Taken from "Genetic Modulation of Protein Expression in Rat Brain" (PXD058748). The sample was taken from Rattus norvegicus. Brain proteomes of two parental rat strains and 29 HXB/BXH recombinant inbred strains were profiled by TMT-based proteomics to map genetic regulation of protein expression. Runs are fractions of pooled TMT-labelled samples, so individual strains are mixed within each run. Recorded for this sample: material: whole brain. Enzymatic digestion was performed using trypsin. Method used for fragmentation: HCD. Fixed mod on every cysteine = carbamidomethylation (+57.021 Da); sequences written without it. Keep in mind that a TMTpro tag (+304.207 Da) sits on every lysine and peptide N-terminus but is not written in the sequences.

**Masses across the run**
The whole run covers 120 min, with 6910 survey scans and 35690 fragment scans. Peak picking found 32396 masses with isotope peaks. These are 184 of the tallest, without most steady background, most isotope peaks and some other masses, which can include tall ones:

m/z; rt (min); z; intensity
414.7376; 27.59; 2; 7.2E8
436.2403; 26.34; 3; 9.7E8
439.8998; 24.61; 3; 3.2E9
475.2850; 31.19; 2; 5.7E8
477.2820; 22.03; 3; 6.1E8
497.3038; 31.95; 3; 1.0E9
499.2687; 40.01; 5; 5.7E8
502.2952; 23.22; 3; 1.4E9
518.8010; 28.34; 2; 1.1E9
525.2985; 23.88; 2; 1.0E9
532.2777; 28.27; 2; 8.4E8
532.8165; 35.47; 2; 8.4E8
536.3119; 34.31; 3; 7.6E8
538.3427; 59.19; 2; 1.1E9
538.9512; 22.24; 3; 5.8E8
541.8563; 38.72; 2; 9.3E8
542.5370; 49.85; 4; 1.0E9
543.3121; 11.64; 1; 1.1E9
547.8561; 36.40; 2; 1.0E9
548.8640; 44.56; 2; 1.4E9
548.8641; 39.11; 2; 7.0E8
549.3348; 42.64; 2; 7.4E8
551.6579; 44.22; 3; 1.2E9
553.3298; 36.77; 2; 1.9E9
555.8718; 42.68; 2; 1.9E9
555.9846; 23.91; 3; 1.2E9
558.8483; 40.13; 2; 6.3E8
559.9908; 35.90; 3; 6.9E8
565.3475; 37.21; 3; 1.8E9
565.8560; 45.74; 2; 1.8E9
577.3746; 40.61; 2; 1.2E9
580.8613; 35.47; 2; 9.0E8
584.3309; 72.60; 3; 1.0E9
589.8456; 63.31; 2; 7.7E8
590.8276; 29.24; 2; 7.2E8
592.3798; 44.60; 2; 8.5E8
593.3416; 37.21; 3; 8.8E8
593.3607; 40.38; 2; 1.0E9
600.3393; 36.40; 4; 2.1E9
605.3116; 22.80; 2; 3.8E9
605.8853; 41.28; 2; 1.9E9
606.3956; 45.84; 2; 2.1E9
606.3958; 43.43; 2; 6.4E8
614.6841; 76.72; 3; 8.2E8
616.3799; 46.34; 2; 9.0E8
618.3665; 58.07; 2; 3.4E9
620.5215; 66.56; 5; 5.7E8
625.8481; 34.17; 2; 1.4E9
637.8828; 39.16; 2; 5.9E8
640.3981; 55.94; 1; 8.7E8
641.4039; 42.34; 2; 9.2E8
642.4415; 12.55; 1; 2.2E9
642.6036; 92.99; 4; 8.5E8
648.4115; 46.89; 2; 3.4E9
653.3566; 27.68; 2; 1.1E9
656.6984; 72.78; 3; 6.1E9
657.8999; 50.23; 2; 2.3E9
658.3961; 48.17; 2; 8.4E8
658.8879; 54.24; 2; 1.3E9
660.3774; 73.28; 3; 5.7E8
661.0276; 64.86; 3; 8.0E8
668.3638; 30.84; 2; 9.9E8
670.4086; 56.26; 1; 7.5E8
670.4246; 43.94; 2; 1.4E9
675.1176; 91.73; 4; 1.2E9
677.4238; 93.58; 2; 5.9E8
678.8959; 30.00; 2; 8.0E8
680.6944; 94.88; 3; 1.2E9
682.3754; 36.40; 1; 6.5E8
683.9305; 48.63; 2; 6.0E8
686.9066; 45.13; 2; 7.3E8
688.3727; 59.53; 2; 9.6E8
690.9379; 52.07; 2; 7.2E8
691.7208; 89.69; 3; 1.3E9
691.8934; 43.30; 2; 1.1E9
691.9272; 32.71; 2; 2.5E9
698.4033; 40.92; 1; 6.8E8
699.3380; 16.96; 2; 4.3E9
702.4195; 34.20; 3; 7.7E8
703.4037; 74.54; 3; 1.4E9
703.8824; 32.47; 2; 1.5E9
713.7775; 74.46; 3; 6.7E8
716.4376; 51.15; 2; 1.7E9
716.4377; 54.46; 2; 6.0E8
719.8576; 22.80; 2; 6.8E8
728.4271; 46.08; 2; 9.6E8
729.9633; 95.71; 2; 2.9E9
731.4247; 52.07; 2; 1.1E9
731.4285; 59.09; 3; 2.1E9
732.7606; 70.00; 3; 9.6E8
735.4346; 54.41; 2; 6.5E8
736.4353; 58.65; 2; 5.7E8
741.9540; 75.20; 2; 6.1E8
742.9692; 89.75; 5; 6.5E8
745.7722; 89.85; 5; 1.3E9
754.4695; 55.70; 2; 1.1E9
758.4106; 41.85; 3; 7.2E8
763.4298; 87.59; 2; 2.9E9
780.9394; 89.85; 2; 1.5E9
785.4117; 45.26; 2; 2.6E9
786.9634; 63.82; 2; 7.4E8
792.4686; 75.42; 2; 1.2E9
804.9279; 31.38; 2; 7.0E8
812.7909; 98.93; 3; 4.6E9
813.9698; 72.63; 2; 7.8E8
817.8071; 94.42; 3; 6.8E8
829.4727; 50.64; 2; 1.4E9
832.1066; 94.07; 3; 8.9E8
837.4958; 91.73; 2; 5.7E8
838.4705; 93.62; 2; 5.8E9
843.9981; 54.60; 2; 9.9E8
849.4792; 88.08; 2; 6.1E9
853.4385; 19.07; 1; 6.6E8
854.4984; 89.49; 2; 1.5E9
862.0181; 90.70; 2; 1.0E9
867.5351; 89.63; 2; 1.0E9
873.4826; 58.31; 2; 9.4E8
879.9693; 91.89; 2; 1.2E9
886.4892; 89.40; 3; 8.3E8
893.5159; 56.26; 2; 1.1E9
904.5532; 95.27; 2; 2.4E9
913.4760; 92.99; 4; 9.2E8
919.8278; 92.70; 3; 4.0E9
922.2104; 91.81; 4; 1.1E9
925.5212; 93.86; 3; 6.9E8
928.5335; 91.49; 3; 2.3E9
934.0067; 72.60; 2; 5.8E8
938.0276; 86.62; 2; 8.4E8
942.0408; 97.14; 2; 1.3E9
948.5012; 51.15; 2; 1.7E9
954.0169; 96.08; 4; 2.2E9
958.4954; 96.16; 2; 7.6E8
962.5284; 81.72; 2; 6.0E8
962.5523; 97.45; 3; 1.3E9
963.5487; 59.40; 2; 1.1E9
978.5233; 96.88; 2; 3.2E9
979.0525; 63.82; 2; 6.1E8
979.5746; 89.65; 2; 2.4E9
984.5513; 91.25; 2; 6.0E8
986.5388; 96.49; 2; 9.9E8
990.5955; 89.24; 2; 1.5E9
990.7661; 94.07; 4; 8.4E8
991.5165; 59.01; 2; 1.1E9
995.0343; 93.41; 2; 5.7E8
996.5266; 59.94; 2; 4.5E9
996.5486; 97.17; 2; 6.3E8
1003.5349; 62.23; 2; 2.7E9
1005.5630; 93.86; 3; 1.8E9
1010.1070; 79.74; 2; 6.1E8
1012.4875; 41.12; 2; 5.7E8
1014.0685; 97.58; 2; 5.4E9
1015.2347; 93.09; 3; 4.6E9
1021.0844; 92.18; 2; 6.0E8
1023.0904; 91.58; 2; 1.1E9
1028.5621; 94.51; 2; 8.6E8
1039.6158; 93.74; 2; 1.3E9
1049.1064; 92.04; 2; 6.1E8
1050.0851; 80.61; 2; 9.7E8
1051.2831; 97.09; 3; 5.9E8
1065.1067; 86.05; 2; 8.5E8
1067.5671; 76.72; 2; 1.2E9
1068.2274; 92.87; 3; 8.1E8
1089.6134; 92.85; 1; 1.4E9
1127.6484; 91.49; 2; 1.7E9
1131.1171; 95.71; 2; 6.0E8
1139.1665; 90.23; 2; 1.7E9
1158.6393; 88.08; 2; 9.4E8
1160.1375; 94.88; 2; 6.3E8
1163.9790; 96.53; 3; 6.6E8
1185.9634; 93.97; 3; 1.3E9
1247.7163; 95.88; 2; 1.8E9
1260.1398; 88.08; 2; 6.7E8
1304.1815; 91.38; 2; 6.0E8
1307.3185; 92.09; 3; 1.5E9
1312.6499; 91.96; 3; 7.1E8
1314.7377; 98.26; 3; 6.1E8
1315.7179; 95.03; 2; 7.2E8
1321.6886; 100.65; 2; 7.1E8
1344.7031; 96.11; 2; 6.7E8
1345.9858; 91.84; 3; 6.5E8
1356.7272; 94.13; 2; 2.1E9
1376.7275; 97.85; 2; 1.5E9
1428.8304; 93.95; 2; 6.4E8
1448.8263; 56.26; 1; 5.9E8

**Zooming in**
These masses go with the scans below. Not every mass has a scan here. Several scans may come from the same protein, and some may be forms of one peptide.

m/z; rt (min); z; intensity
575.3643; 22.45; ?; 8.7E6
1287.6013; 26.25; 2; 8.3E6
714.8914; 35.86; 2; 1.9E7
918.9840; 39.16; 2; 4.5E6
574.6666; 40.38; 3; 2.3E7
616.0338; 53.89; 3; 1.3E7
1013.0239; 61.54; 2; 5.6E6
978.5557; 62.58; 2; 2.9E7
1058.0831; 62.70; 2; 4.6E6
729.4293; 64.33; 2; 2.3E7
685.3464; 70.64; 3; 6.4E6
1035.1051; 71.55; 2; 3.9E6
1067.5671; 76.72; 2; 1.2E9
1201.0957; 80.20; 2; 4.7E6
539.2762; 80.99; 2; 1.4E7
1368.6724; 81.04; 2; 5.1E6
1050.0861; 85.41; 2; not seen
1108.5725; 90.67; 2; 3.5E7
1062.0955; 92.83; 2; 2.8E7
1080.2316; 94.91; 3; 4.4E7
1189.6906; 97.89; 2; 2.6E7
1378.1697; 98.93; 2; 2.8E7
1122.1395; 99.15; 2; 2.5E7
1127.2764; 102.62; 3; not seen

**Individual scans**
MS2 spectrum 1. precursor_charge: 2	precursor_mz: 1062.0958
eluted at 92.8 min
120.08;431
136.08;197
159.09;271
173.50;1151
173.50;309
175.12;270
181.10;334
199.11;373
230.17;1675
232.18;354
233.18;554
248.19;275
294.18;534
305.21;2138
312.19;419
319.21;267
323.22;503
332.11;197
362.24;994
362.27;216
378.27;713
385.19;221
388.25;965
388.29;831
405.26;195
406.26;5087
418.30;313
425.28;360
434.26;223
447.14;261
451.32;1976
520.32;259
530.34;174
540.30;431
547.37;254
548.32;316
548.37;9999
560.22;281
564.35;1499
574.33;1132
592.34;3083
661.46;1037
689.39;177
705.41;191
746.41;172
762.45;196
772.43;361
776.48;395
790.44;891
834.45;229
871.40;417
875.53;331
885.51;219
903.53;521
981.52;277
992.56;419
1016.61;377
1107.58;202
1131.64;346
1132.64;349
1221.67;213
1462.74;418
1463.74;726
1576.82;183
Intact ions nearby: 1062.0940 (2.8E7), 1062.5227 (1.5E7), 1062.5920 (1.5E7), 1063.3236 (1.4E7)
Candidate peptides:
1. TWPTILDTDDIPK (0.99)
Protein: Disco-interacting protein 2 homolog A (Dip2a, F1LZ43)
Identified fragments:
imm W 159.09
internal PT-H2O 181.10
internal PT 199.11
internal PTI-H2O 294.18
cleaved tag 305.21
internal PTI 312.19
internal DTD 332.11
a1 378.27
internal WPT 385.19
b1 406.26
internal PTIL 425.28
internal DTDD 447.14
y1 451.32
internal PTILD 540.30
y2 548.37
a2 564.35
b2-H2O 574.33
b2 592.34
y3 661.46
b3 689.39
a4 762.45
b4-H2O 772.43
y4 776.48
b4 790.44
a5 875.53
b5-H2O 885.51
b5 903.53
y6 992.56
b6 1016.61
y7 1107.58
b7 1131.64
b7+i 1132.64
b10 1462.74
b10+i 1463.74

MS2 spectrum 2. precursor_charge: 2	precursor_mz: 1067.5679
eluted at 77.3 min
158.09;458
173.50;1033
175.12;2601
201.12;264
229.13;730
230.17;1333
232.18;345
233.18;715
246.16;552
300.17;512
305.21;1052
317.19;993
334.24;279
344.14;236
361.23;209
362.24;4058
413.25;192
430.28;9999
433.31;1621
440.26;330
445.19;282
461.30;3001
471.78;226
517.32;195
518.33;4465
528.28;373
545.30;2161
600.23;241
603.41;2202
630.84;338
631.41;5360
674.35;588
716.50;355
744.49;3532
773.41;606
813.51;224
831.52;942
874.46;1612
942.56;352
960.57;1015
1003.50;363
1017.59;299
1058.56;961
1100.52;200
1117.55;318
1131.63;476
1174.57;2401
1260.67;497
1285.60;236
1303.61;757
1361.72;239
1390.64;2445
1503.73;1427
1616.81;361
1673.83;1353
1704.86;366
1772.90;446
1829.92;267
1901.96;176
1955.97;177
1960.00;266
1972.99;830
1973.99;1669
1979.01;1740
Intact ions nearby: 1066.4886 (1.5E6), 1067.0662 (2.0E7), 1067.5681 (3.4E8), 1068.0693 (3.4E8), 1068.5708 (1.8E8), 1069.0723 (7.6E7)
Candidate peptides:
1. GVGIISEGNETVEDIAAR (0.99)
Protein: Sodium/potassium-transporting ATPase subunit alpha-3 (Atp1a3, P06687) (or a close relative)
Identified fragments:
y1-NH3 158.09
y1 175.12
internal IS 201.12
y2-NH3 229.13
y2 246.16
y3-NH3 300.17
cleaved tag 305.21
y3 317.19
a1 334.24
internal VED 344.14
b1 362.24
y4-NH3 413.25
y4 430.28
a2 433.31
internal TVED 445.19
b2 461.30
b3 518.33
y5-NH3 528.28
y5 545.30
a4 603.41
b4 631.41
y6 674.35
a5 716.50
b5 744.49
y7 773.41
b6-H2O 813.51
b6 831.52
y8 874.46
b7-H2O 942.56
b7 960.57
y9 1003.50
b8 1017.59
precursor-H2O²⁺ 1058.56
y10-NH3 1100.52
y10 1117.55
b9 1131.63
y11 1174.57
b10 1260.67
y12-H2O 1285.60
y12 1303.61
b11 1361.72
y13 1390.64
y14 1503.73
y15 1616.81
y16 1673.83
b14 1704.86
y17 1772.90
b17 1960.00

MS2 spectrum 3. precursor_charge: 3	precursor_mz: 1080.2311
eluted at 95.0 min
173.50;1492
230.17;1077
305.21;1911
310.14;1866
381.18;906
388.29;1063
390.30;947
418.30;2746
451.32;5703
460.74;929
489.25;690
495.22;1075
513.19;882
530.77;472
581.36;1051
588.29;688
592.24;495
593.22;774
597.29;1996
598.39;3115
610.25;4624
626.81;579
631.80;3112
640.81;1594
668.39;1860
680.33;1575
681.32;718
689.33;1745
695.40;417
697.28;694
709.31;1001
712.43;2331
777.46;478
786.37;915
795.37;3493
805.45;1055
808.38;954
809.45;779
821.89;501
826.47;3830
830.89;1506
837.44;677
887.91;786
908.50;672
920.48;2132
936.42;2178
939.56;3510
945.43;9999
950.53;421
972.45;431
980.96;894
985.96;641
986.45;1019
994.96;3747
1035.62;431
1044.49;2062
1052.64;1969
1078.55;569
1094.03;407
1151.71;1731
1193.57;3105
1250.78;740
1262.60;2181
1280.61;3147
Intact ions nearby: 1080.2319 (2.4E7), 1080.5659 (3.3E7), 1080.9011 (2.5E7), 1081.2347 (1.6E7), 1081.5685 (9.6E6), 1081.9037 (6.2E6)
Candidate peptides:
1. IYSHDGTDSPPDANDVVVILNNFK (0.99)
Protein: UDP-glucose:glycoprotein glucosyltransferase 1 (Uggt1, Q9JLA3)
Identified fragments:
cleaved tag 305.21
internal PPD 310.14
internal PPDA 381.18
a1 390.30
b1 418.30
y1 451.32
b5²⁺ 460.74
b6²⁺ 489.25
internal PPDAN 495.22
internal PDAND 513.19
b7-H2O²⁺ 530.77
b2 581.36
b8-H2O²⁺ 588.29
b8²⁺ 597.29
y2 598.39
internal PPDAND 610.25
b9-H2O²⁺ 631.80
b9²⁺ 640.81
b3 668.39
b10-H2O²⁺ 680.33
b10²⁺ 689.33
y3-NH3 695.40
y3 712.43
a4 777.46
b12-H2O²⁺ 786.37
b12²⁺ 795.37
b4 805.45
y4-NH3 809.45
b13-H2O²⁺ 821.89
y4 826.47
b13²⁺ 830.89
b14²⁺ 887.91
b5 920.48
b15-H2O²⁺ 936.42
y5 939.56
b15²⁺ 945.43
b16-H2O²⁺ 985.96
b16-NH3²⁺ 986.45
b16²⁺ 994.96
y6-NH3 1035.62
b17²⁺ 1044.49
y6 1052.64
b7 1078.55
b18²⁺ 1094.03
y7 1151.71
b8 1193.57
y8 1250.78
b9-H2O 1262.60
b9 1280.61

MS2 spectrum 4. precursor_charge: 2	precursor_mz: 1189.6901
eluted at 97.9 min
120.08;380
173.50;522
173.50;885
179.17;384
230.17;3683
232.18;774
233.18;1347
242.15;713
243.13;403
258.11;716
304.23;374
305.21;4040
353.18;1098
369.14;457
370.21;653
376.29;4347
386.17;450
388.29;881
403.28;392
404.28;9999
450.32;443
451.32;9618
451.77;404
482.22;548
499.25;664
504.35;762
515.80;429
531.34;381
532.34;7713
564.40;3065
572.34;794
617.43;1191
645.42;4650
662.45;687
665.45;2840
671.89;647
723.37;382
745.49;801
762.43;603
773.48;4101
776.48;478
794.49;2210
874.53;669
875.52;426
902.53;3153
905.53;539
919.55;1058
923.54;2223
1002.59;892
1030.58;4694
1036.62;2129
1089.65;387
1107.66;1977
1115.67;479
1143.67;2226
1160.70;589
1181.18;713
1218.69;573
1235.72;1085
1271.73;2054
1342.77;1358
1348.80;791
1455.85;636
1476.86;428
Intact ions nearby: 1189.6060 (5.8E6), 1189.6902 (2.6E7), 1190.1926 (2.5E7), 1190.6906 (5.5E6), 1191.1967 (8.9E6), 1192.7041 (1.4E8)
Candidate peptides:
1. VQLQEQLQALEETLK (0.99)
Protein: Nuclear mitotic apparatus protein 1 (Numa1, F1LW91)
Identified fragments:
internal QL 242.15
internal LE 243.13
internal QE 258.11
cleaved tag 305.21
internal QLQ 370.21
a1 376.29
internal QEQ 386.17
b1 404.28
y1 451.32
internal QLQE 499.25
a2 504.35
b2 532.34
y2 564.40
a3 617.43
b3 645.42
y3 665.45
a4 745.49
b4 773.48
y4-H2O 776.48
y4 794.49
a5 874.53
b5 902.53
y5-H2O 905.53
y5 923.54
a6 1002.59
b6 1030.58
y6 1036.62
y7-H2O 1089.65
y7 1107.66
a7 1115.67
b7 1143.67
precursor-NH3²⁺ 1181.18
y8-NH3 1218.69
y8 1235.72
b8 1271.73
b9 1342.77
y9 1348.80
b10 1455.85
y10 1476.86

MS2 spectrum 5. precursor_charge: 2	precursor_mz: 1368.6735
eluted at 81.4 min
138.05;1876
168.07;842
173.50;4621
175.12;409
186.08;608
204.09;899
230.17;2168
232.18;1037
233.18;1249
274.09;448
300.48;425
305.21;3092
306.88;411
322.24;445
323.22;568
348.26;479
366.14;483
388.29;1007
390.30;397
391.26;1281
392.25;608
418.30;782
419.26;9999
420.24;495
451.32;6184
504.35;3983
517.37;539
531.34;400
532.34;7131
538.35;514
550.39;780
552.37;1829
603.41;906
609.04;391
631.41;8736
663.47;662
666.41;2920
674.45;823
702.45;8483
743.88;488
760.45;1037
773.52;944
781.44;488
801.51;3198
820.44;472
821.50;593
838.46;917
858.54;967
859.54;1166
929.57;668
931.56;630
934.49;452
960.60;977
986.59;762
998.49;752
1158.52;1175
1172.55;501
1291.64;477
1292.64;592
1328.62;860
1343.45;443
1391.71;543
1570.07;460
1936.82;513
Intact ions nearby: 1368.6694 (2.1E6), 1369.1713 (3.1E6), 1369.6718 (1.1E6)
Candidate peptides:
1. NIVAVGAGFCDGLCCGDNTK (0.99)
Protein: Glycerol-3-phosphate dehydrogenase [NAD(+)] (Gpd1l, D3ZAP9)
Identified fragments:
cleaved tag 305.21
a1 391.26
b1 419.26
y1 451.32
a2 504.35
b2 532.34
y2 552.37
a3 603.41
b3 631.41
y3 666.41
a4 674.45
b4 702.45
a5 773.52
y4 781.44
b5 801.51
y5-H2O 820.44
y5 838.46
b6 858.54
b7 929.57
b8 986.59
y6 998.49
y7 1158.52
y9 1328.62

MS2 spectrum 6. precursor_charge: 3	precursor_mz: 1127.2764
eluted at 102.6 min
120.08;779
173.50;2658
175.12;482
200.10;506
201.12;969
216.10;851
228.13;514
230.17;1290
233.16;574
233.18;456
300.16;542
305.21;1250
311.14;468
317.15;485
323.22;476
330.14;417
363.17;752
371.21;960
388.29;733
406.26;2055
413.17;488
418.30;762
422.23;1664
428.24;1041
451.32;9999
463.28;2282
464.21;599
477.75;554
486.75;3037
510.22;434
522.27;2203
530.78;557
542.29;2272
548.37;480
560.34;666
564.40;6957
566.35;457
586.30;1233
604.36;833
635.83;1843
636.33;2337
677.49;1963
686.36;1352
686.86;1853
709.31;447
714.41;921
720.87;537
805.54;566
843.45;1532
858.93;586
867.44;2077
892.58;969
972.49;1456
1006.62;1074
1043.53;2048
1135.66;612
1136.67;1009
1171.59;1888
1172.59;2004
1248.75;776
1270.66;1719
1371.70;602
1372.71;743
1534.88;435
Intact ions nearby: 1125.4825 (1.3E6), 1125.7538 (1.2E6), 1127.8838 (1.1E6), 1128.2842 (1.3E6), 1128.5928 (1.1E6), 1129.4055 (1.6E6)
Candidate peptides:
1. TGPPGEEAQVTSQFIADVIENSQIIK (0.99)
Protein: Exosome complex component RRP43 (Exosc8, A6JVC8)
Identified fragments:
imm F 120.08
internal AQ 200.10
internal VT 201.12
internal SQ 216.10
internal QV 228.13
internal IAD 300.16
cleaved tag 305.21
internal TSQ 317.15
internal NSQ 330.14
internal SQF 363.17
b1 406.26
internal PGEE 413.17
y1 451.32
b2 463.28
internal TSQF 464.21
internal PPGEE 510.22
b3 560.34
y2 564.40
y3 677.49
b5 714.41
y4 805.54
b6 843.45
y5 892.58
b7 972.49
y6 1006.62
b8 1043.53
y7 1135.66
b9 1171.59
b9+i 1172.59
y8 1248.75
b10 1270.66
b11 1371.70
b11+i 1372.71

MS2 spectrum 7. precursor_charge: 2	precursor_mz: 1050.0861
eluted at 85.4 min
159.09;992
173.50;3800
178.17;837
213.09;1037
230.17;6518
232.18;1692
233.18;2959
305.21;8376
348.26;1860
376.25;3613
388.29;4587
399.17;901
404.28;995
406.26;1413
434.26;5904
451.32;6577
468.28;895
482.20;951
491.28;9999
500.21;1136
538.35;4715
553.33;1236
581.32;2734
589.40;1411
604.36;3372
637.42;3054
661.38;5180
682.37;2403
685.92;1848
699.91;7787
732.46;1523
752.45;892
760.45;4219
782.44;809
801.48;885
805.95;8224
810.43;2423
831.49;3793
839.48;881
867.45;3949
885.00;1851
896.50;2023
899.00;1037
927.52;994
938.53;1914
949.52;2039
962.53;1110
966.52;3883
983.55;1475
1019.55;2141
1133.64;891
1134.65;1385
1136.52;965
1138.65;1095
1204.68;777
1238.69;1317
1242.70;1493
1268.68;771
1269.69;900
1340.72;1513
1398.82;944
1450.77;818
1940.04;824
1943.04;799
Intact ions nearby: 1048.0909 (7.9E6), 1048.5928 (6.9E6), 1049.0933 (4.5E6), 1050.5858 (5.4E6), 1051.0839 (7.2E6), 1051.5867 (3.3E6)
Candidate peptides:
1. ADIGVAMGIAGSDVSK (0.99)
Protein: Sodium/potassium-transporting ATPase subunit alpha-3 (Atp1a3, P06687)
Identified fragments:
cleaved tag 305.21
a1 348.26
b1 376.25
y1 451.32
b2 491.28
y2 538.35
b3 604.36
y3 637.42
b4 661.38
a5 732.46
y4 752.45
b5 760.45
b6 831.49
y5 839.48
y6 896.50
y7-H2O 949.52
b7 962.53
b8 1019.55
y10 1268.68
y10+i 1269.69

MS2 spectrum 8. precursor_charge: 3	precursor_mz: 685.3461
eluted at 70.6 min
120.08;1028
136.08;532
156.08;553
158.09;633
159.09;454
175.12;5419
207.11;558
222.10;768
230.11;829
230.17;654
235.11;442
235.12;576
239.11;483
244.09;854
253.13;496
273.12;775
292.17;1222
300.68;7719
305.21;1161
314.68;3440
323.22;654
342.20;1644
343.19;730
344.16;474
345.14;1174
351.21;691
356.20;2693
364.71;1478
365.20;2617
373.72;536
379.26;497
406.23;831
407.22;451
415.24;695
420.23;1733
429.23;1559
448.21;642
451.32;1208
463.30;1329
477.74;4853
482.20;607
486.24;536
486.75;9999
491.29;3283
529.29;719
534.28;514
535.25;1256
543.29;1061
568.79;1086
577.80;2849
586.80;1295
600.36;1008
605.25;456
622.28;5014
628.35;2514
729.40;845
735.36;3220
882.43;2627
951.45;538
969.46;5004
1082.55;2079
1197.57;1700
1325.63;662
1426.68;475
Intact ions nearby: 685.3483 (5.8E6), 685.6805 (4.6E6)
Candidate peptides:
1. WHTQDLSFLSSSADR (0.99)
Protein: WD repeat domain 47 (Wdr47, G3V9M3)
Identified fragments:
imm F 120.08
y1-NH3 158.09
imm W 159.09
y1 175.12
internal SF-CO 207.11
internal TQ 230.11
internal SF 235.11
internal HT 239.11
internal QD 244.09
y2-NH3 273.12
cleaved tag 305.21
b2²⁺ 314.68
y3-NH3 344.16
internal TQD 345.14
b3-H2O²⁺ 356.20
b3²⁺ 365.20
b4-H2O²⁺ 420.23
b4²⁺ 429.23
y4 448.21
a1 463.30
b5-H2O²⁺ 477.74
internal HTQD 482.20
b5²⁺ 486.75
b1 491.29
b6-H2O²⁺ 534.28
y5 535.25
b6²⁺ 543.29
b7-H2O²⁺ 577.80
b7²⁺ 586.80
a2 600.36
y6-NH3 605.25
y6 622.28
b2 628.35
b3 729.40
y7 735.36
y8 882.43
y9-H2O 951.45
y9 969.46
y10 1082.55
y11 1197.57
y12 1325.63
y13 1426.68

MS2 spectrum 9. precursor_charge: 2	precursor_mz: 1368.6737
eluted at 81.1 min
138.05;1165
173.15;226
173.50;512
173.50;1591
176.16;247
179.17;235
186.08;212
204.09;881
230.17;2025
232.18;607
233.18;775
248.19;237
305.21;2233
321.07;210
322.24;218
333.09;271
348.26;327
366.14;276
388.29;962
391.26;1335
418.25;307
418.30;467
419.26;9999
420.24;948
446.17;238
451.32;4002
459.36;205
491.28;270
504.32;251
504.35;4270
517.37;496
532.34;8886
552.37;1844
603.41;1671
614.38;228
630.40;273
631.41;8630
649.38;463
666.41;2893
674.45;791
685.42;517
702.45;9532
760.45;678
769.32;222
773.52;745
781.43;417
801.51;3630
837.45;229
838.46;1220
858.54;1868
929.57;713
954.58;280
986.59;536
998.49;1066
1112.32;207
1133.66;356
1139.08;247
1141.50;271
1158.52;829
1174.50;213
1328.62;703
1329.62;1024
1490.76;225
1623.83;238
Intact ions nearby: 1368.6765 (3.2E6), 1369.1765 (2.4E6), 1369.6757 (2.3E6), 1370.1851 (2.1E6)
Same precursor as scan 5 and at about the same time. Shared peaks include scan 5's y1, y2, y3, y4, y5, y6, y7 and y9.
Candidate peptides:
1. NIVAVGAGFCDGLCCGDNTK (0.99)
Protein: Glycerol-3-phosphate dehydrogenase [NAD(+)] (Gpd1l, D3ZAP9)
Identified fragments:
cleaved tag 305.21
internal CC 321.07
internal CDG 333.09
a1 391.26
b1 419.26
internal CDGL 446.17
y1 451.32
a2 504.35
b2 532.34
y2 552.37
a3 603.41
b3-NH3 614.38
b3 631.41
y3-NH3 649.38
y3 666.41
a4 674.45
b4-NH3 685.42
b4 702.45
a5 773.52
y4 781.43
b5 801.51
y5 838.46
b6 858.54
b7 929.57
b8 986.59
y6 998.49
b9 1133.66
y7-NH3 1141.50
y7 1158.52
y9 1328.62
y9+i 1329.62

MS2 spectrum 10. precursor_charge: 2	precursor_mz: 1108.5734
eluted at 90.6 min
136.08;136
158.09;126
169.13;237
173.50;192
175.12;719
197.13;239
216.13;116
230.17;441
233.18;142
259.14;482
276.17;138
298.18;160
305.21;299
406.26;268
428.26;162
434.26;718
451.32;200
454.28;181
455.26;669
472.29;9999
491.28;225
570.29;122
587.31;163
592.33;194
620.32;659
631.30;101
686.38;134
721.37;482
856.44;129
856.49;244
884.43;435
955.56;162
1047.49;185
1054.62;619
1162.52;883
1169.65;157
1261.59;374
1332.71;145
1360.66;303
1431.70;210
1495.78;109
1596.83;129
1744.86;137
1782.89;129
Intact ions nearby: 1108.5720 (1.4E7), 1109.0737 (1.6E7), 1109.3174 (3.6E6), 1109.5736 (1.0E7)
Candidate peptides:
1. EGETYYDVVAVVDPVTR (0.99)
Protein: UDP-glucose:glycoprotein glucosyltransferase 1 (Uggt1, Q9JLA3)
Identified fragments:
imm Y 136.08
y1-NH3 158.09
internal PV-CO 169.13
y1 175.12
internal PV 197.13
y2-NH3 259.14
y2 276.17
internal PVT 298.18
cleaved tag 305.21
a1 406.26
b1 434.26
y4-H2O 454.28
y4-NH3 455.26
y4 472.29
b2 491.28
y5-NH3 570.29
y5 587.31
a3 592.33
b3 620.32
y6 686.38
b4 721.37
a5 856.44
y8 856.49
b5 884.43
y9 955.56
b6 1047.49
y10 1054.62
b7 1162.52
y11 1169.65
b8 1261.59
y12 1332.71
b9 1360.66
b10 1431.70
y13 1495.78
y14 1596.83
b13 1744.86
y16 1782.89

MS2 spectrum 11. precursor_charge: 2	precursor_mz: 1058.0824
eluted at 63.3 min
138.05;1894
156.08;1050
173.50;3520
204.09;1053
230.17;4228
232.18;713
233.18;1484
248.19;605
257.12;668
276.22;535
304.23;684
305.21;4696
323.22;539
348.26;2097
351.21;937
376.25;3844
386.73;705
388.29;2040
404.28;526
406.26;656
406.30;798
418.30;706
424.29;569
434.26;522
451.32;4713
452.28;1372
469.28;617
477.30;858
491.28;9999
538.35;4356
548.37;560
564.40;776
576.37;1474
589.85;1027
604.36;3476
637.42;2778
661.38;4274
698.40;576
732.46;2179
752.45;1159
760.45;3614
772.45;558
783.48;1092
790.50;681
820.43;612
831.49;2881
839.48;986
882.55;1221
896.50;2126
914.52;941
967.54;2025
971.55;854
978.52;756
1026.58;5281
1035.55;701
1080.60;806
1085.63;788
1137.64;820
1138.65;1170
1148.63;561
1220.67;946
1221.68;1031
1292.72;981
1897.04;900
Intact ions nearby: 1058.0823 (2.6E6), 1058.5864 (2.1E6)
Relative to scan 7, the neutral mass is about 15.99 Da heavier. Shared peaks include that scan's b5, b6, y1, y2, y3, y4, y5 and y6. Moved by the same mass: that scan's b7 to 978.52, b8 to 1035.55.
Candidate peptides:
1. ADIGVAM[Oxidation]GIAGSDVSK (0.99)
Protein: Sodium/potassium-transporting ATPase subunit alpha-3 (Atp1a3, P06687)
Identified fragments:
cleaved tag 305.21
a1 348.26
b1 376.25
y1 451.32
b2 491.28
y2 538.35
a3 576.37
b3 604.36
y3 637.42
b4 661.38
a5 732.46
y4 752.45
b5 760.45
b6 831.49
y5 839.48
y6 896.50
b7-CH4SO 914.52
y7 967.54
b8-CH4SO 971.55
b7 978.52
b8 1035.55
y9 1137.64
b9 1148.63
y10-CH4SO 1220.67
y10-CH4SO+i 1221.68

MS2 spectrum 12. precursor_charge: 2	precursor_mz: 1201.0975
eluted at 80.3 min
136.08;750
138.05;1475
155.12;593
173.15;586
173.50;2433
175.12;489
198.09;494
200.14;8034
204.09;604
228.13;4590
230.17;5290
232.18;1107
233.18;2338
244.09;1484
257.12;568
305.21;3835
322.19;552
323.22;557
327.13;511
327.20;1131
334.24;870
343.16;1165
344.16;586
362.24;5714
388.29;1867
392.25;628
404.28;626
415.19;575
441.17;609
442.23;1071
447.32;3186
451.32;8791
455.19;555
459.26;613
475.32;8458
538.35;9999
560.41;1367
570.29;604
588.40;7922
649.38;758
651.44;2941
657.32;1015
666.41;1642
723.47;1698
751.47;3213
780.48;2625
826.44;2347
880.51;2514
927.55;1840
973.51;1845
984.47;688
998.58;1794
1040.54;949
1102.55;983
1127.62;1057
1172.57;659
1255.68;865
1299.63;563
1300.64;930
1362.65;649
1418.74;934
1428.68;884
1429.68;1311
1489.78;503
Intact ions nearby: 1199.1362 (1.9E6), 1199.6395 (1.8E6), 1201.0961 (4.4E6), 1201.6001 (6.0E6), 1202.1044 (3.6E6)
Candidate peptides:
1. GLLYECCVEFCQSK (0.99)
Protein: WD repeat domain 47 (Wdr47, G3V9M3)
Identified fragments:
imm Y 136.08
cleaved tag 305.21
a1 334.24
b1 362.24
a2 447.32
y1 451.32
b2 475.32
y2 538.35
a3 560.41
b3 588.40
y3-NH3 649.38
y3 666.41
a4 723.47
b4 751.47
y4 826.44
b5 880.51
y5 973.51
b6 1040.54
y6 1102.55
b8 1299.63
b9 1428.68
b9+i 1429.68

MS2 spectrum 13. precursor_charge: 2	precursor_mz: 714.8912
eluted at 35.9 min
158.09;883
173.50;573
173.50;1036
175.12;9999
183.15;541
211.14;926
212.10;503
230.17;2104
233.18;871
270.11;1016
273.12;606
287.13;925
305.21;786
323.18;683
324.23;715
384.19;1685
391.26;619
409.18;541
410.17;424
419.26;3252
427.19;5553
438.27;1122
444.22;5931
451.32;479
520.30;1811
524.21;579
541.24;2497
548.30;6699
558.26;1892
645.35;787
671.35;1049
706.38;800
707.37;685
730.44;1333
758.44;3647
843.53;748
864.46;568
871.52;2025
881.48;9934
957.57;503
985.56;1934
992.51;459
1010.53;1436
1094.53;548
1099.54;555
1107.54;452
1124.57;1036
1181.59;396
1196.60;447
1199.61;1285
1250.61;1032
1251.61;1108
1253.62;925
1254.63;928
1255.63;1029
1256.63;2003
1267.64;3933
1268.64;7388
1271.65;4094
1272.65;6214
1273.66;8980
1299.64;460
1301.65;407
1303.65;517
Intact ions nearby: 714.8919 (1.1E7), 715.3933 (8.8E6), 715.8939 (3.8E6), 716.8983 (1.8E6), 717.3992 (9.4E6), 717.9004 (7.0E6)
Candidate peptides:
1. NEPLLNPGDR (0.99)
Protein: Disco-interacting protein 2 homolog A (Dip2a, F1LZ43)
Identified fragments:
y1-NH3 158.09
y1 175.12
internal PL-CO 183.15
internal PL 211.14
internal NP 212.10
internal PGD 270.11
y2-NH3 273.12
cleaved tag 305.21
internal PLL 324.23
a1 391.26
b1 419.26
y4-NH3 427.19
internal PLLN 438.27
y4 444.22
a2 520.30
y5-NH3 541.24
b2 548.30
y5 558.26
b3 645.35
y6 671.35
precursor-NH3²⁺ 706.38
a4 730.44
b4 758.44
a5 843.53
y8-NH3 864.46
b5 871.52
y8 881.48
a6 957.57
b6 985.56
y9-H2O 992.51
y9 1010.53

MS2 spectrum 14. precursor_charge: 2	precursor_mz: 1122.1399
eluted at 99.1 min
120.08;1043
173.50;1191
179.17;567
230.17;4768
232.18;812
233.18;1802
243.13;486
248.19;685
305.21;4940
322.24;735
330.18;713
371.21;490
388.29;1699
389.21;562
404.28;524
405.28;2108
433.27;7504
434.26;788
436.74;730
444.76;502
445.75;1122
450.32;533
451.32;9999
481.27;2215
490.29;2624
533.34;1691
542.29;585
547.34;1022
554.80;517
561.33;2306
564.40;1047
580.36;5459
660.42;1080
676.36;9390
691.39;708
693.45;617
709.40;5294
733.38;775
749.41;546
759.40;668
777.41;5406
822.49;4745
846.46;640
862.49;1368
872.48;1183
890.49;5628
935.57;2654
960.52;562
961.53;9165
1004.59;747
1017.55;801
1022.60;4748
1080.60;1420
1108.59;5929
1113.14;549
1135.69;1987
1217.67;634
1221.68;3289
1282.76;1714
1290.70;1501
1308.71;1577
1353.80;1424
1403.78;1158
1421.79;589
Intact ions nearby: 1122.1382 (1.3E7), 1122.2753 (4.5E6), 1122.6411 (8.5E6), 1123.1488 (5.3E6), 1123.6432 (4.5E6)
Candidate peptides:
1. QGADTLAFISLLEEK (0.99)
Protein: Metaxin-1 (Mtx1, A0A0G2JU49)
Identified fragments:
imm F 120.08
internal LE 243.13
cleaved tag 305.21
a1 405.28
b1 433.27
y1 451.32
b2 490.29
a3 533.34
b3 561.33
y2 580.36
b4 676.36
y3-H2O 691.39
y3 709.40
a5 749.41
b5-H2O 759.40
b5 777.41
y4 822.49
a6 862.49
b6-H2O 872.48
b6 890.49
y5 935.57
b7 961.53
y6-H2O 1004.59
y6 1022.60
a8 1080.60
b8 1108.59
precursor-H2O²⁺ 1113.14
y7 1135.69
b9 1221.68
y8 1282.76
b10-H2O 1290.70
b10 1308.71
y9 1353.80
b11-H2O 1403.78
b11 1421.79

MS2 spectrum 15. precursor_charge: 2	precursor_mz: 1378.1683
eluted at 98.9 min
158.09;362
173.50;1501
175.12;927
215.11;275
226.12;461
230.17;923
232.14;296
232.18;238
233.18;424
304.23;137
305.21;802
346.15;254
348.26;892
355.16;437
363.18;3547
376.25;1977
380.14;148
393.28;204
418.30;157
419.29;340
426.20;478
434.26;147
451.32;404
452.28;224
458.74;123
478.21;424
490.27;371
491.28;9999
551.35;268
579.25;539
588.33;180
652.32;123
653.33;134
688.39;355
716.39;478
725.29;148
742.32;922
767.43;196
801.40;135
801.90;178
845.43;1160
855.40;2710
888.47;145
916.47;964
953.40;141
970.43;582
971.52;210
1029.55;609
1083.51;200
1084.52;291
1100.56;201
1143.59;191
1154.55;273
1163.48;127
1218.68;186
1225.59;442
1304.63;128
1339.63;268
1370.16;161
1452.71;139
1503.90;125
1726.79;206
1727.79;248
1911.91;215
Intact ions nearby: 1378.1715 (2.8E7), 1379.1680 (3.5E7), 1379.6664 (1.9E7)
Candidate peptides:
1. ADPQEAINCLNAAIDIYTDMGR (0.99)
Protein: Beta-soluble NSF attachment protein (Napb, P85969)
Identified fragments:
y1-NH3 158.09
y1 175.12
y2-NH3 215.11
internal PQ 226.12
y2 232.14
cleaved tag 305.21
y3-NH3 346.15
a1 348.26
internal PQE 355.16
y3 363.18
b1 376.25
internal YTD 380.14
internal PQEA 426.20
y4 478.21
b2 491.28
y5 579.25
b3 588.33
internal PQEAIN 653.33
a4 688.39
b4 716.39
y6-NH3 725.29
y6 742.32
b5 845.43
y7 855.40
a6 888.47
b6 916.47
y8-NH3 953.40
y8 970.43
b7 1029.55
y9 1083.51
y19²⁺ 1084.52
b8 1143.59
y10 1154.55
y11 1225.59
y12 1339.63
y13 1452.71
y15 1726.79
y15+i 1727.79

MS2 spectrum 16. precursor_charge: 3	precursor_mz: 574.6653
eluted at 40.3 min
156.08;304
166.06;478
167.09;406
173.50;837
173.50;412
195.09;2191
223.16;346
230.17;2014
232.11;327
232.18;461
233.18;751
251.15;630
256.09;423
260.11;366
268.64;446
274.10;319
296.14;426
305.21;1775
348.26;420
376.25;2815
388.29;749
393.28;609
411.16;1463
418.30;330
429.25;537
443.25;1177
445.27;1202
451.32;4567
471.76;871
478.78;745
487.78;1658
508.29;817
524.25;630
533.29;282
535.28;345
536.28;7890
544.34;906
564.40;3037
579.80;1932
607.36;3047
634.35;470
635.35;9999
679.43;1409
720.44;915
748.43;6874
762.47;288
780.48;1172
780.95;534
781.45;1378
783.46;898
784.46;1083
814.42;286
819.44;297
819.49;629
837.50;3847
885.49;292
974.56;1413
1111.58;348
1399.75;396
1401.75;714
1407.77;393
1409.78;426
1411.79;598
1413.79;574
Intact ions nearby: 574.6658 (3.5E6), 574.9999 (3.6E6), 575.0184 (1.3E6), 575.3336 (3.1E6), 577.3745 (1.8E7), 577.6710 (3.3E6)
Candidate peptides:
1. ACVIHGTDLK (0.99)
Protein: Sodium/potassium-transporting ATPase subunit alpha-3 (Atp1a3, P06687)
Identified fragments:
internal HG-CO 167.09
internal HG 195.09
internal IH-CO 223.16
internal CV-CO 232.11
internal IH 251.15
internal GTD-H2O 256.09
internal CV 260.11
internal GTD 274.10
internal HGT 296.14
cleaved tag 305.21
a1 348.26
b1 376.25
internal HGTD 411.16
b5²⁺ 443.25
y1 451.32
b6²⁺ 471.76
y6-H2O²⁺ 478.78
y6²⁺ 487.78
a2 508.29
b2 536.28
y2 564.40
b8²⁺ 579.80
a3 607.36
b3 635.35
y3 679.43
a4 720.44
b4 748.43
y4-H2O 762.47
y4 780.48
y5-H2O 819.49
y5 837.50
b5 885.49
y6 974.56

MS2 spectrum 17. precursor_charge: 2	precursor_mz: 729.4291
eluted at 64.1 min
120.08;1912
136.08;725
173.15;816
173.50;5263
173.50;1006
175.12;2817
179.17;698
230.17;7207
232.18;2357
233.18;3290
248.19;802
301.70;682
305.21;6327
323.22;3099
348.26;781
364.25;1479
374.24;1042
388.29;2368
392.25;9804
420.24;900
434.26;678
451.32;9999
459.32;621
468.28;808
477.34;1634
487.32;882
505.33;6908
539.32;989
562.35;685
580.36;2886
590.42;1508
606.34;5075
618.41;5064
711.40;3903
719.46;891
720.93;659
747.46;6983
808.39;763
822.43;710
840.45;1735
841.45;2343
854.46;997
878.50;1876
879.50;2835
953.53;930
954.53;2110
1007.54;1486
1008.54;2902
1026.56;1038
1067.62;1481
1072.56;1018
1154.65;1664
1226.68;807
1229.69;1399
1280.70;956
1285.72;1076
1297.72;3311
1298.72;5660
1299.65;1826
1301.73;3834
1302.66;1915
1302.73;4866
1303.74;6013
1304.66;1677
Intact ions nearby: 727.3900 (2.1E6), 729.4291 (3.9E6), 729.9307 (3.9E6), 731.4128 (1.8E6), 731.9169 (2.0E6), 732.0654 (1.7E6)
Candidate peptides:
1. SLLEMEK (0.99)
Protein: Protein phosphatase 1 regulatory subunit 12A (Ppp1r12a, Q10728)
Identified fragments:
cleaved tag 305.21
a1 364.25
b1 392.25
y1 451.32
a2 477.34
b2-H2O 487.32
b2 505.33
y2-H2O 562.35
y2 580.36
a3 590.42
b3 618.41
y3 711.40
a4 719.46
b4 747.46
y4-H2O 822.43
y4 840.45
b5 878.50
y5 953.53
b6 1007.54

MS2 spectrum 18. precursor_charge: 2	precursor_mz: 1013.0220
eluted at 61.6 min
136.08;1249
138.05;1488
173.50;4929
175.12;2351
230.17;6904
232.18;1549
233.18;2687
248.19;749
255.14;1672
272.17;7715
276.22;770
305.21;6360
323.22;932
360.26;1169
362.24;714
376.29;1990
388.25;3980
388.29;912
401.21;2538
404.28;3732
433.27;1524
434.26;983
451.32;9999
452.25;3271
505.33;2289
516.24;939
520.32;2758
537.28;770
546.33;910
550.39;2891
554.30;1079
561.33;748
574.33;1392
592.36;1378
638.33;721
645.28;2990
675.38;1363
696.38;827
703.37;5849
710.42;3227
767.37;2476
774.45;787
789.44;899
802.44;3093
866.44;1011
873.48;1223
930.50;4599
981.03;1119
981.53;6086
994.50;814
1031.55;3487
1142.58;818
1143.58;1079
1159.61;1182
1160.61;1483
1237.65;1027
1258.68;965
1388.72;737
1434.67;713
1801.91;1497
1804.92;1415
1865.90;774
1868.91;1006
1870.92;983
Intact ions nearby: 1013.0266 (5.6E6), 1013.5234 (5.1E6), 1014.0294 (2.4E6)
Candidate peptides:
1. M[Oxidation]WEVQTGYCVK (0.99)
Protein: Platelet-activating factor acetylhydrolase IB subunit alpha (Pafah1b1, P63004)
Identified fragments:
imm Y 136.08
cleaved tag 305.21
y1 451.32
b1 452.25
y2 550.39
b2-CH4SO 574.33
b2 638.33
b3-CH4SO 703.37
y3 710.42
b3 767.37
b4-CH4SO 802.44
b4 866.44
y4 873.48
y5 930.50
precursor-CH4SO²⁺ 981.03
b5 994.50
y6 1031.55
y7-NH3 1142.58
y7-NH3+i 1143.58
y7 1159.61
y7+i 1160.61
y8 1258.68

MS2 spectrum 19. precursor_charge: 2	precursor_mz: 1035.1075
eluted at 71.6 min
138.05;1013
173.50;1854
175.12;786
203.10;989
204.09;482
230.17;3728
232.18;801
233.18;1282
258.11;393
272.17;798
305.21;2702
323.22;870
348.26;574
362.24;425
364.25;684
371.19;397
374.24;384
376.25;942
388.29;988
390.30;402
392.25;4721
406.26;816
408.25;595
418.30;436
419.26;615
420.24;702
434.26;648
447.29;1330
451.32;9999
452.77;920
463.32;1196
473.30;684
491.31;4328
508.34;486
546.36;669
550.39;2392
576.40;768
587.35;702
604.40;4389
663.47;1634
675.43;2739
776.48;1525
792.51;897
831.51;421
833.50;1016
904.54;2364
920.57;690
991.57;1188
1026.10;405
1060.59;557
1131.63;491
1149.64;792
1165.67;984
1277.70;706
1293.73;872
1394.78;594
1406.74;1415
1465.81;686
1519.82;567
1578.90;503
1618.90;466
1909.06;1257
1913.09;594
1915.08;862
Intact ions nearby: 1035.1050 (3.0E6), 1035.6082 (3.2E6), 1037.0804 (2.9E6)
Candidate peptides:
1. SVLATGASSAQELVK (0.99)
Protein: Rap associating with DIL domain (Radil, A0A8I5ZWZ1)
Identified fragments:
internal QE 258.11
cleaved tag 305.21
a1 364.25
internal QEL 371.19
b1 392.25
y1 451.32
a2 463.32
b2-H2O 473.30
b2 491.31
y2 550.39
a3 576.40
b3 604.40
y3 663.47
b4 675.43
b5 776.48
y4 792.51
b6 833.50
b7 904.54
y5 920.57
b8 991.57
precursor-H2O²⁺ 1026.10
b9-H2O 1060.59
b10-H2O 1131.63
b10 1149.64
y8 1165.67
b11 1277.70
y10 1293.73
y11 1394.78
b12 1406.74
y12 1465.81
b13 1519.82
y13 1578.90
b14 1618.90

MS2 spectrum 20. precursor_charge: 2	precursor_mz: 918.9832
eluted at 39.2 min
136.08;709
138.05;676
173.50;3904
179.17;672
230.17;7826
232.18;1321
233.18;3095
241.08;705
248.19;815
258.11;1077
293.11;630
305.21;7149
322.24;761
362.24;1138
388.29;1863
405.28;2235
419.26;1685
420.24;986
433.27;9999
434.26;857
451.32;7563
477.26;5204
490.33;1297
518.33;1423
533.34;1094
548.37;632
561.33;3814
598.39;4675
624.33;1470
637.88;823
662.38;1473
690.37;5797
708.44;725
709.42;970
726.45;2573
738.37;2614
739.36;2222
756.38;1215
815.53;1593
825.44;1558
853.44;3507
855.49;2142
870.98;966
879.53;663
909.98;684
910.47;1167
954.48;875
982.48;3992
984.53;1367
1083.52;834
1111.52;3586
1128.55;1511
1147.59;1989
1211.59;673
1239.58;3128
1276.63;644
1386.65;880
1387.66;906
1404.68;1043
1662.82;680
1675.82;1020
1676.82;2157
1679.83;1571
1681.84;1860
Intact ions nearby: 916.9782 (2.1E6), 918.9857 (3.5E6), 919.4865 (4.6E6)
Candidate peptides:
1. QQEYEEQFK (0.99)
Protein: NEFA-interacting nuclear protein NIP30 (Psme3ip1, Q6AY90)
Identified fragments:
imm Y 136.08
internal QE 258.11
internal EY 293.11
cleaved tag 305.21
a1 405.28
b1 433.27
y1 451.32
a2 533.34
b2 561.33
y2 598.39
a3 662.38
b3 690.37
y3-H2O 708.44
y3-NH3 709.42
y3 726.45
a4 825.44
b4 853.44
y4 855.49
precursor-H2O²⁺ 909.98
precursor-NH3²⁺ 910.47
a5 954.48
b5 982.48
y5 984.53
a6 1083.52
b6 1111.52
y6 1147.59
a7 1211.59
b7 1239.58
y7 1276.63
b8 1386.65
y8-NH3 1387.66
y8 1404.68

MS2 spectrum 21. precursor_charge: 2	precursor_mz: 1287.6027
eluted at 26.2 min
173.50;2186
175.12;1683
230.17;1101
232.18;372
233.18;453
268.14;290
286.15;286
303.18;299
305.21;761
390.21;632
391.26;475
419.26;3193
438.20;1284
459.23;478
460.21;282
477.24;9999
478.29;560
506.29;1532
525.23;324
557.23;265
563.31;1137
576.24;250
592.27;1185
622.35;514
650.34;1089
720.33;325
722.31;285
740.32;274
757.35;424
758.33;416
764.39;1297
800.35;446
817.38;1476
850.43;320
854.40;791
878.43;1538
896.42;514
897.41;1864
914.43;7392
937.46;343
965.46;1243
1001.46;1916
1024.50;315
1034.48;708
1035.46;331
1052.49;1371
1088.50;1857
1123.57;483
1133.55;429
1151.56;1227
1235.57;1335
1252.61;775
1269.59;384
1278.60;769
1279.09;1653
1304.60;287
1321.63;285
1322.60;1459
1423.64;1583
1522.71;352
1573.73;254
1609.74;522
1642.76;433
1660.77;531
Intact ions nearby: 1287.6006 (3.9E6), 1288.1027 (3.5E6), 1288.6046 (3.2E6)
Candidate peptides:
1. NSGSNNSSVTSFSSPPQDSSQR (0.99)
Protein: WD repeat domain 47 (Wdr47, G3V9M3)
Identified fragments:
y1 175.12
y2-NH3 286.15
y2 303.18
cleaved tag 305.21
y3 390.21
a1 391.26
b1 419.26
internal PPQD 438.20
y4-H2O 459.23
y4-NH3 460.21
y4 477.24
a2 478.29
b2 506.29
internal PPQDS 525.23
b3 563.31
y5 592.27
a4 622.35
b4 650.34
y6 720.33
b5 764.39
y7-NH3 800.35
y7 817.38
a6 850.43
b6 878.43
y8-H2O 896.42
y8-NH3 897.41
y8 914.43
a7 937.46
b7 965.46
y9 1001.46
a8 1024.50
b8-H2O 1034.48
b8-NH3 1035.46
b8 1052.49
y10 1088.50
a9 1123.57
b9-H2O 1133.55
b9 1151.56
y11 1235.57
b10 1252.61
precursor-H2O²⁺ 1278.60
precursor-NH3²⁺ 1279.09
b11-H2O 1321.63
y12 1322.60
y13 1423.64
y14 1522.71
b13 1573.73
y15 1609.74
b14-H2O 1642.76
b14 1660.77

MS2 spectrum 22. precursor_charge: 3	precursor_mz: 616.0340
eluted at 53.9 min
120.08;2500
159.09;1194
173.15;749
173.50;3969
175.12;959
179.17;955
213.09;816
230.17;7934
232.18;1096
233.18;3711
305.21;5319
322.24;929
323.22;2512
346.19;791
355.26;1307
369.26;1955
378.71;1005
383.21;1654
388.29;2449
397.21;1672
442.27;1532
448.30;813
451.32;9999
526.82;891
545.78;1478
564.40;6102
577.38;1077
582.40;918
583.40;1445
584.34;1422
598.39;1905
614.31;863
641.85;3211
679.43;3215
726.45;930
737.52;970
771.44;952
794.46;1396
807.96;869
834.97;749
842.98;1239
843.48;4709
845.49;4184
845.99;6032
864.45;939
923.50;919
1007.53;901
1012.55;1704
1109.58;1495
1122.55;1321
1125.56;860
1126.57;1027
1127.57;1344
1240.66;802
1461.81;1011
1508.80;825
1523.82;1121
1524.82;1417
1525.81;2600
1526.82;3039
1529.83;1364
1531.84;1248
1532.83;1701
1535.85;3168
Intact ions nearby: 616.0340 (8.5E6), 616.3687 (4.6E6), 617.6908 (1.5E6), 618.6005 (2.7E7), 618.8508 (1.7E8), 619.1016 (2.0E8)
Candidate peptides:
1. KWEDDLK (0.99)
Protein: Protein phosphatase 1 regulatory subunit 12A (Ppp1r12a, Q10728)
Identified fragments:
imm W 159.09
cleaved tag 305.21
b1²⁺ 369.26
y1 451.32
b3²⁺ 526.82
y2 564.40
b4²⁺ 584.34
b5²⁺ 641.85
y3 679.43
b1 737.52
y4 794.46
y5 923.50
y6 1109.58

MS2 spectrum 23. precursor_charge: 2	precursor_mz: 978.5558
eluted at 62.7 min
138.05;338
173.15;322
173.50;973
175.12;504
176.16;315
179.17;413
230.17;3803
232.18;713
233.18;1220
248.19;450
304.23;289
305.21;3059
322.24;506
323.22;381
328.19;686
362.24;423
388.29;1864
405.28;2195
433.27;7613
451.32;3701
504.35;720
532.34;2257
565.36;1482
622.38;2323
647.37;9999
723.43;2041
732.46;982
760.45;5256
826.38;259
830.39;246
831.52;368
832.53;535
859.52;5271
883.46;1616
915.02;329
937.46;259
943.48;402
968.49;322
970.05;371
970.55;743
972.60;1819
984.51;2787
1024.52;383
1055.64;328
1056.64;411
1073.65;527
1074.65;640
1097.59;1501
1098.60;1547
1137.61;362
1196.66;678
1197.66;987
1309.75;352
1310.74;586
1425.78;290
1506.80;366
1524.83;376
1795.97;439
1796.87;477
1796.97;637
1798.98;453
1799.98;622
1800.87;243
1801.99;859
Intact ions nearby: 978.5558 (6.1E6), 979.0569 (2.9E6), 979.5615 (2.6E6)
Candidate peptides:
1. QVDIVITCTGNK (0.99)
Protein: Adenosylhomocysteinase-like 2 (Ahcyl2, A0A8I6ABA9)
Identified fragments:
cleaved tag 305.21
internal VDI 328.19
a1 405.28
b1 433.27
y1 451.32
a2 504.35
b2 532.34
y2 565.36
y3 622.38
b3 647.37
y4 723.43
a4 732.46
b4 760.45
a5 831.52
b5 859.52
y5 883.46
precursor-NH3²⁺ 970.05
precursor-NH3²⁺+i 970.55
b6 972.60
y6 984.51
b7-H2O 1055.64
b7-H2O+i 1056.64
b7 1073.65
b7+i 1074.65
y7 1097.59
y7+i 1098.60
y8 1196.66
y8+i 1197.66
y9 1309.75

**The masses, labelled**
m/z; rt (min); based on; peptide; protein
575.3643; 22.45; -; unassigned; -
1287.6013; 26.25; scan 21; NSGSNNSSVTSFSSPPQDSSQR; Wdr47
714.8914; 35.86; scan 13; NEPLLNPGDR; Dip2a
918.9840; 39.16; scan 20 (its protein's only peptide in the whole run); QQEYEEQFK; Psme3ip1 (rests on one peptide)
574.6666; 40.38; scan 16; ACVIHGTDLK; Atp1a3
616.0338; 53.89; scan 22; KWEDDLK; Ppp1r12a
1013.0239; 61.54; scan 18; M[Oxidation]WEVQTGYCVK; Pafah1b1
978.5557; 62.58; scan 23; QVDIVITCTGNK; Ahcyl2
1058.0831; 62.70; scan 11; ADIGVAM[Oxidation]GIAGSDVSK; Atp1a3
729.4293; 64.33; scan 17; SLLEMEK; Ppp1r12a
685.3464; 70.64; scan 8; WHTQDLSFLSSSADR; Wdr47
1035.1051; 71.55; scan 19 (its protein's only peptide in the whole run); SVLATGASSAQELVK; Radil (rests on one peptide)
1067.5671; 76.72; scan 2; GVGIISEGNETVEDIAAR; Atp1a3 (or a close relative)
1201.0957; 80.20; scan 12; GLLYECCVEFCQSK; Wdr47
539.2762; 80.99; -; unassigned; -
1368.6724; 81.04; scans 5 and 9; NIVAVGAGFCDGLCCGDNTK; Gpd1l
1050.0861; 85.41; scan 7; ADIGVAMGIAGSDVSK; Atp1a3
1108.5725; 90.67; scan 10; EGETYYDVVAVVDPVTR; Uggt1
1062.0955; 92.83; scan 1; TWPTILDTDDIPK; Dip2a
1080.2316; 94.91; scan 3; IYSHDGTDSPPDANDVVVILNNFK; Uggt1
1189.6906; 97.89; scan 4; VQLQEQLQALEETLK; Numa1
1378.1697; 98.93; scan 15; ADPQEAINCLNAAIDIYTDMGR; Napb
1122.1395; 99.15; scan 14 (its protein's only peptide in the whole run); QGADTLAFISLLEEK; Mtx1 (rests on one peptide)
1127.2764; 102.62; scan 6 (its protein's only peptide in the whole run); TGPPGEEAQVTSQFIADVIENSQIIK; Exosc8 (rests on one peptide)

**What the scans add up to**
- Scans 1 and 13: 2 peptides of Disco-interacting protein 2 homolog A (Dip2a, F1LZ43). These scans cover residues 379-388 and 1112-1124 of its 1571 residues.
- Scans 2, 7, 11 and 16: 3 peptides of Sodium/potassium-transporting ATPase subunit alpha-3 (Atp1a3, P06687). These scans cover residues 620-637, 652-661 and 718-733 of its 1013 residues. 1 of the peptides could also come from a close relative.
- Scans 3 and 10: 2 peptides of UDP-glucose:glycoprotein glucosyltransferase 1 (Uggt1, Q9JLA3). These scans cover residues 982-998 and 1178-1201 of its 1551 residues.
- Scans 8, 12 and 21: 3 peptides of WD repeat domain 47 (Wdr47, G3V9M3). These scans cover residues 208-221, 518-539 and 905-919 of its 928 residues.
- Scans 17 and 22: 2 peptides of Protein phosphatase 1 regulatory subunit 12A (Ppp1r12a, Q10728). These scans cover residues 532-538 and 980-986 of its 1032 residues.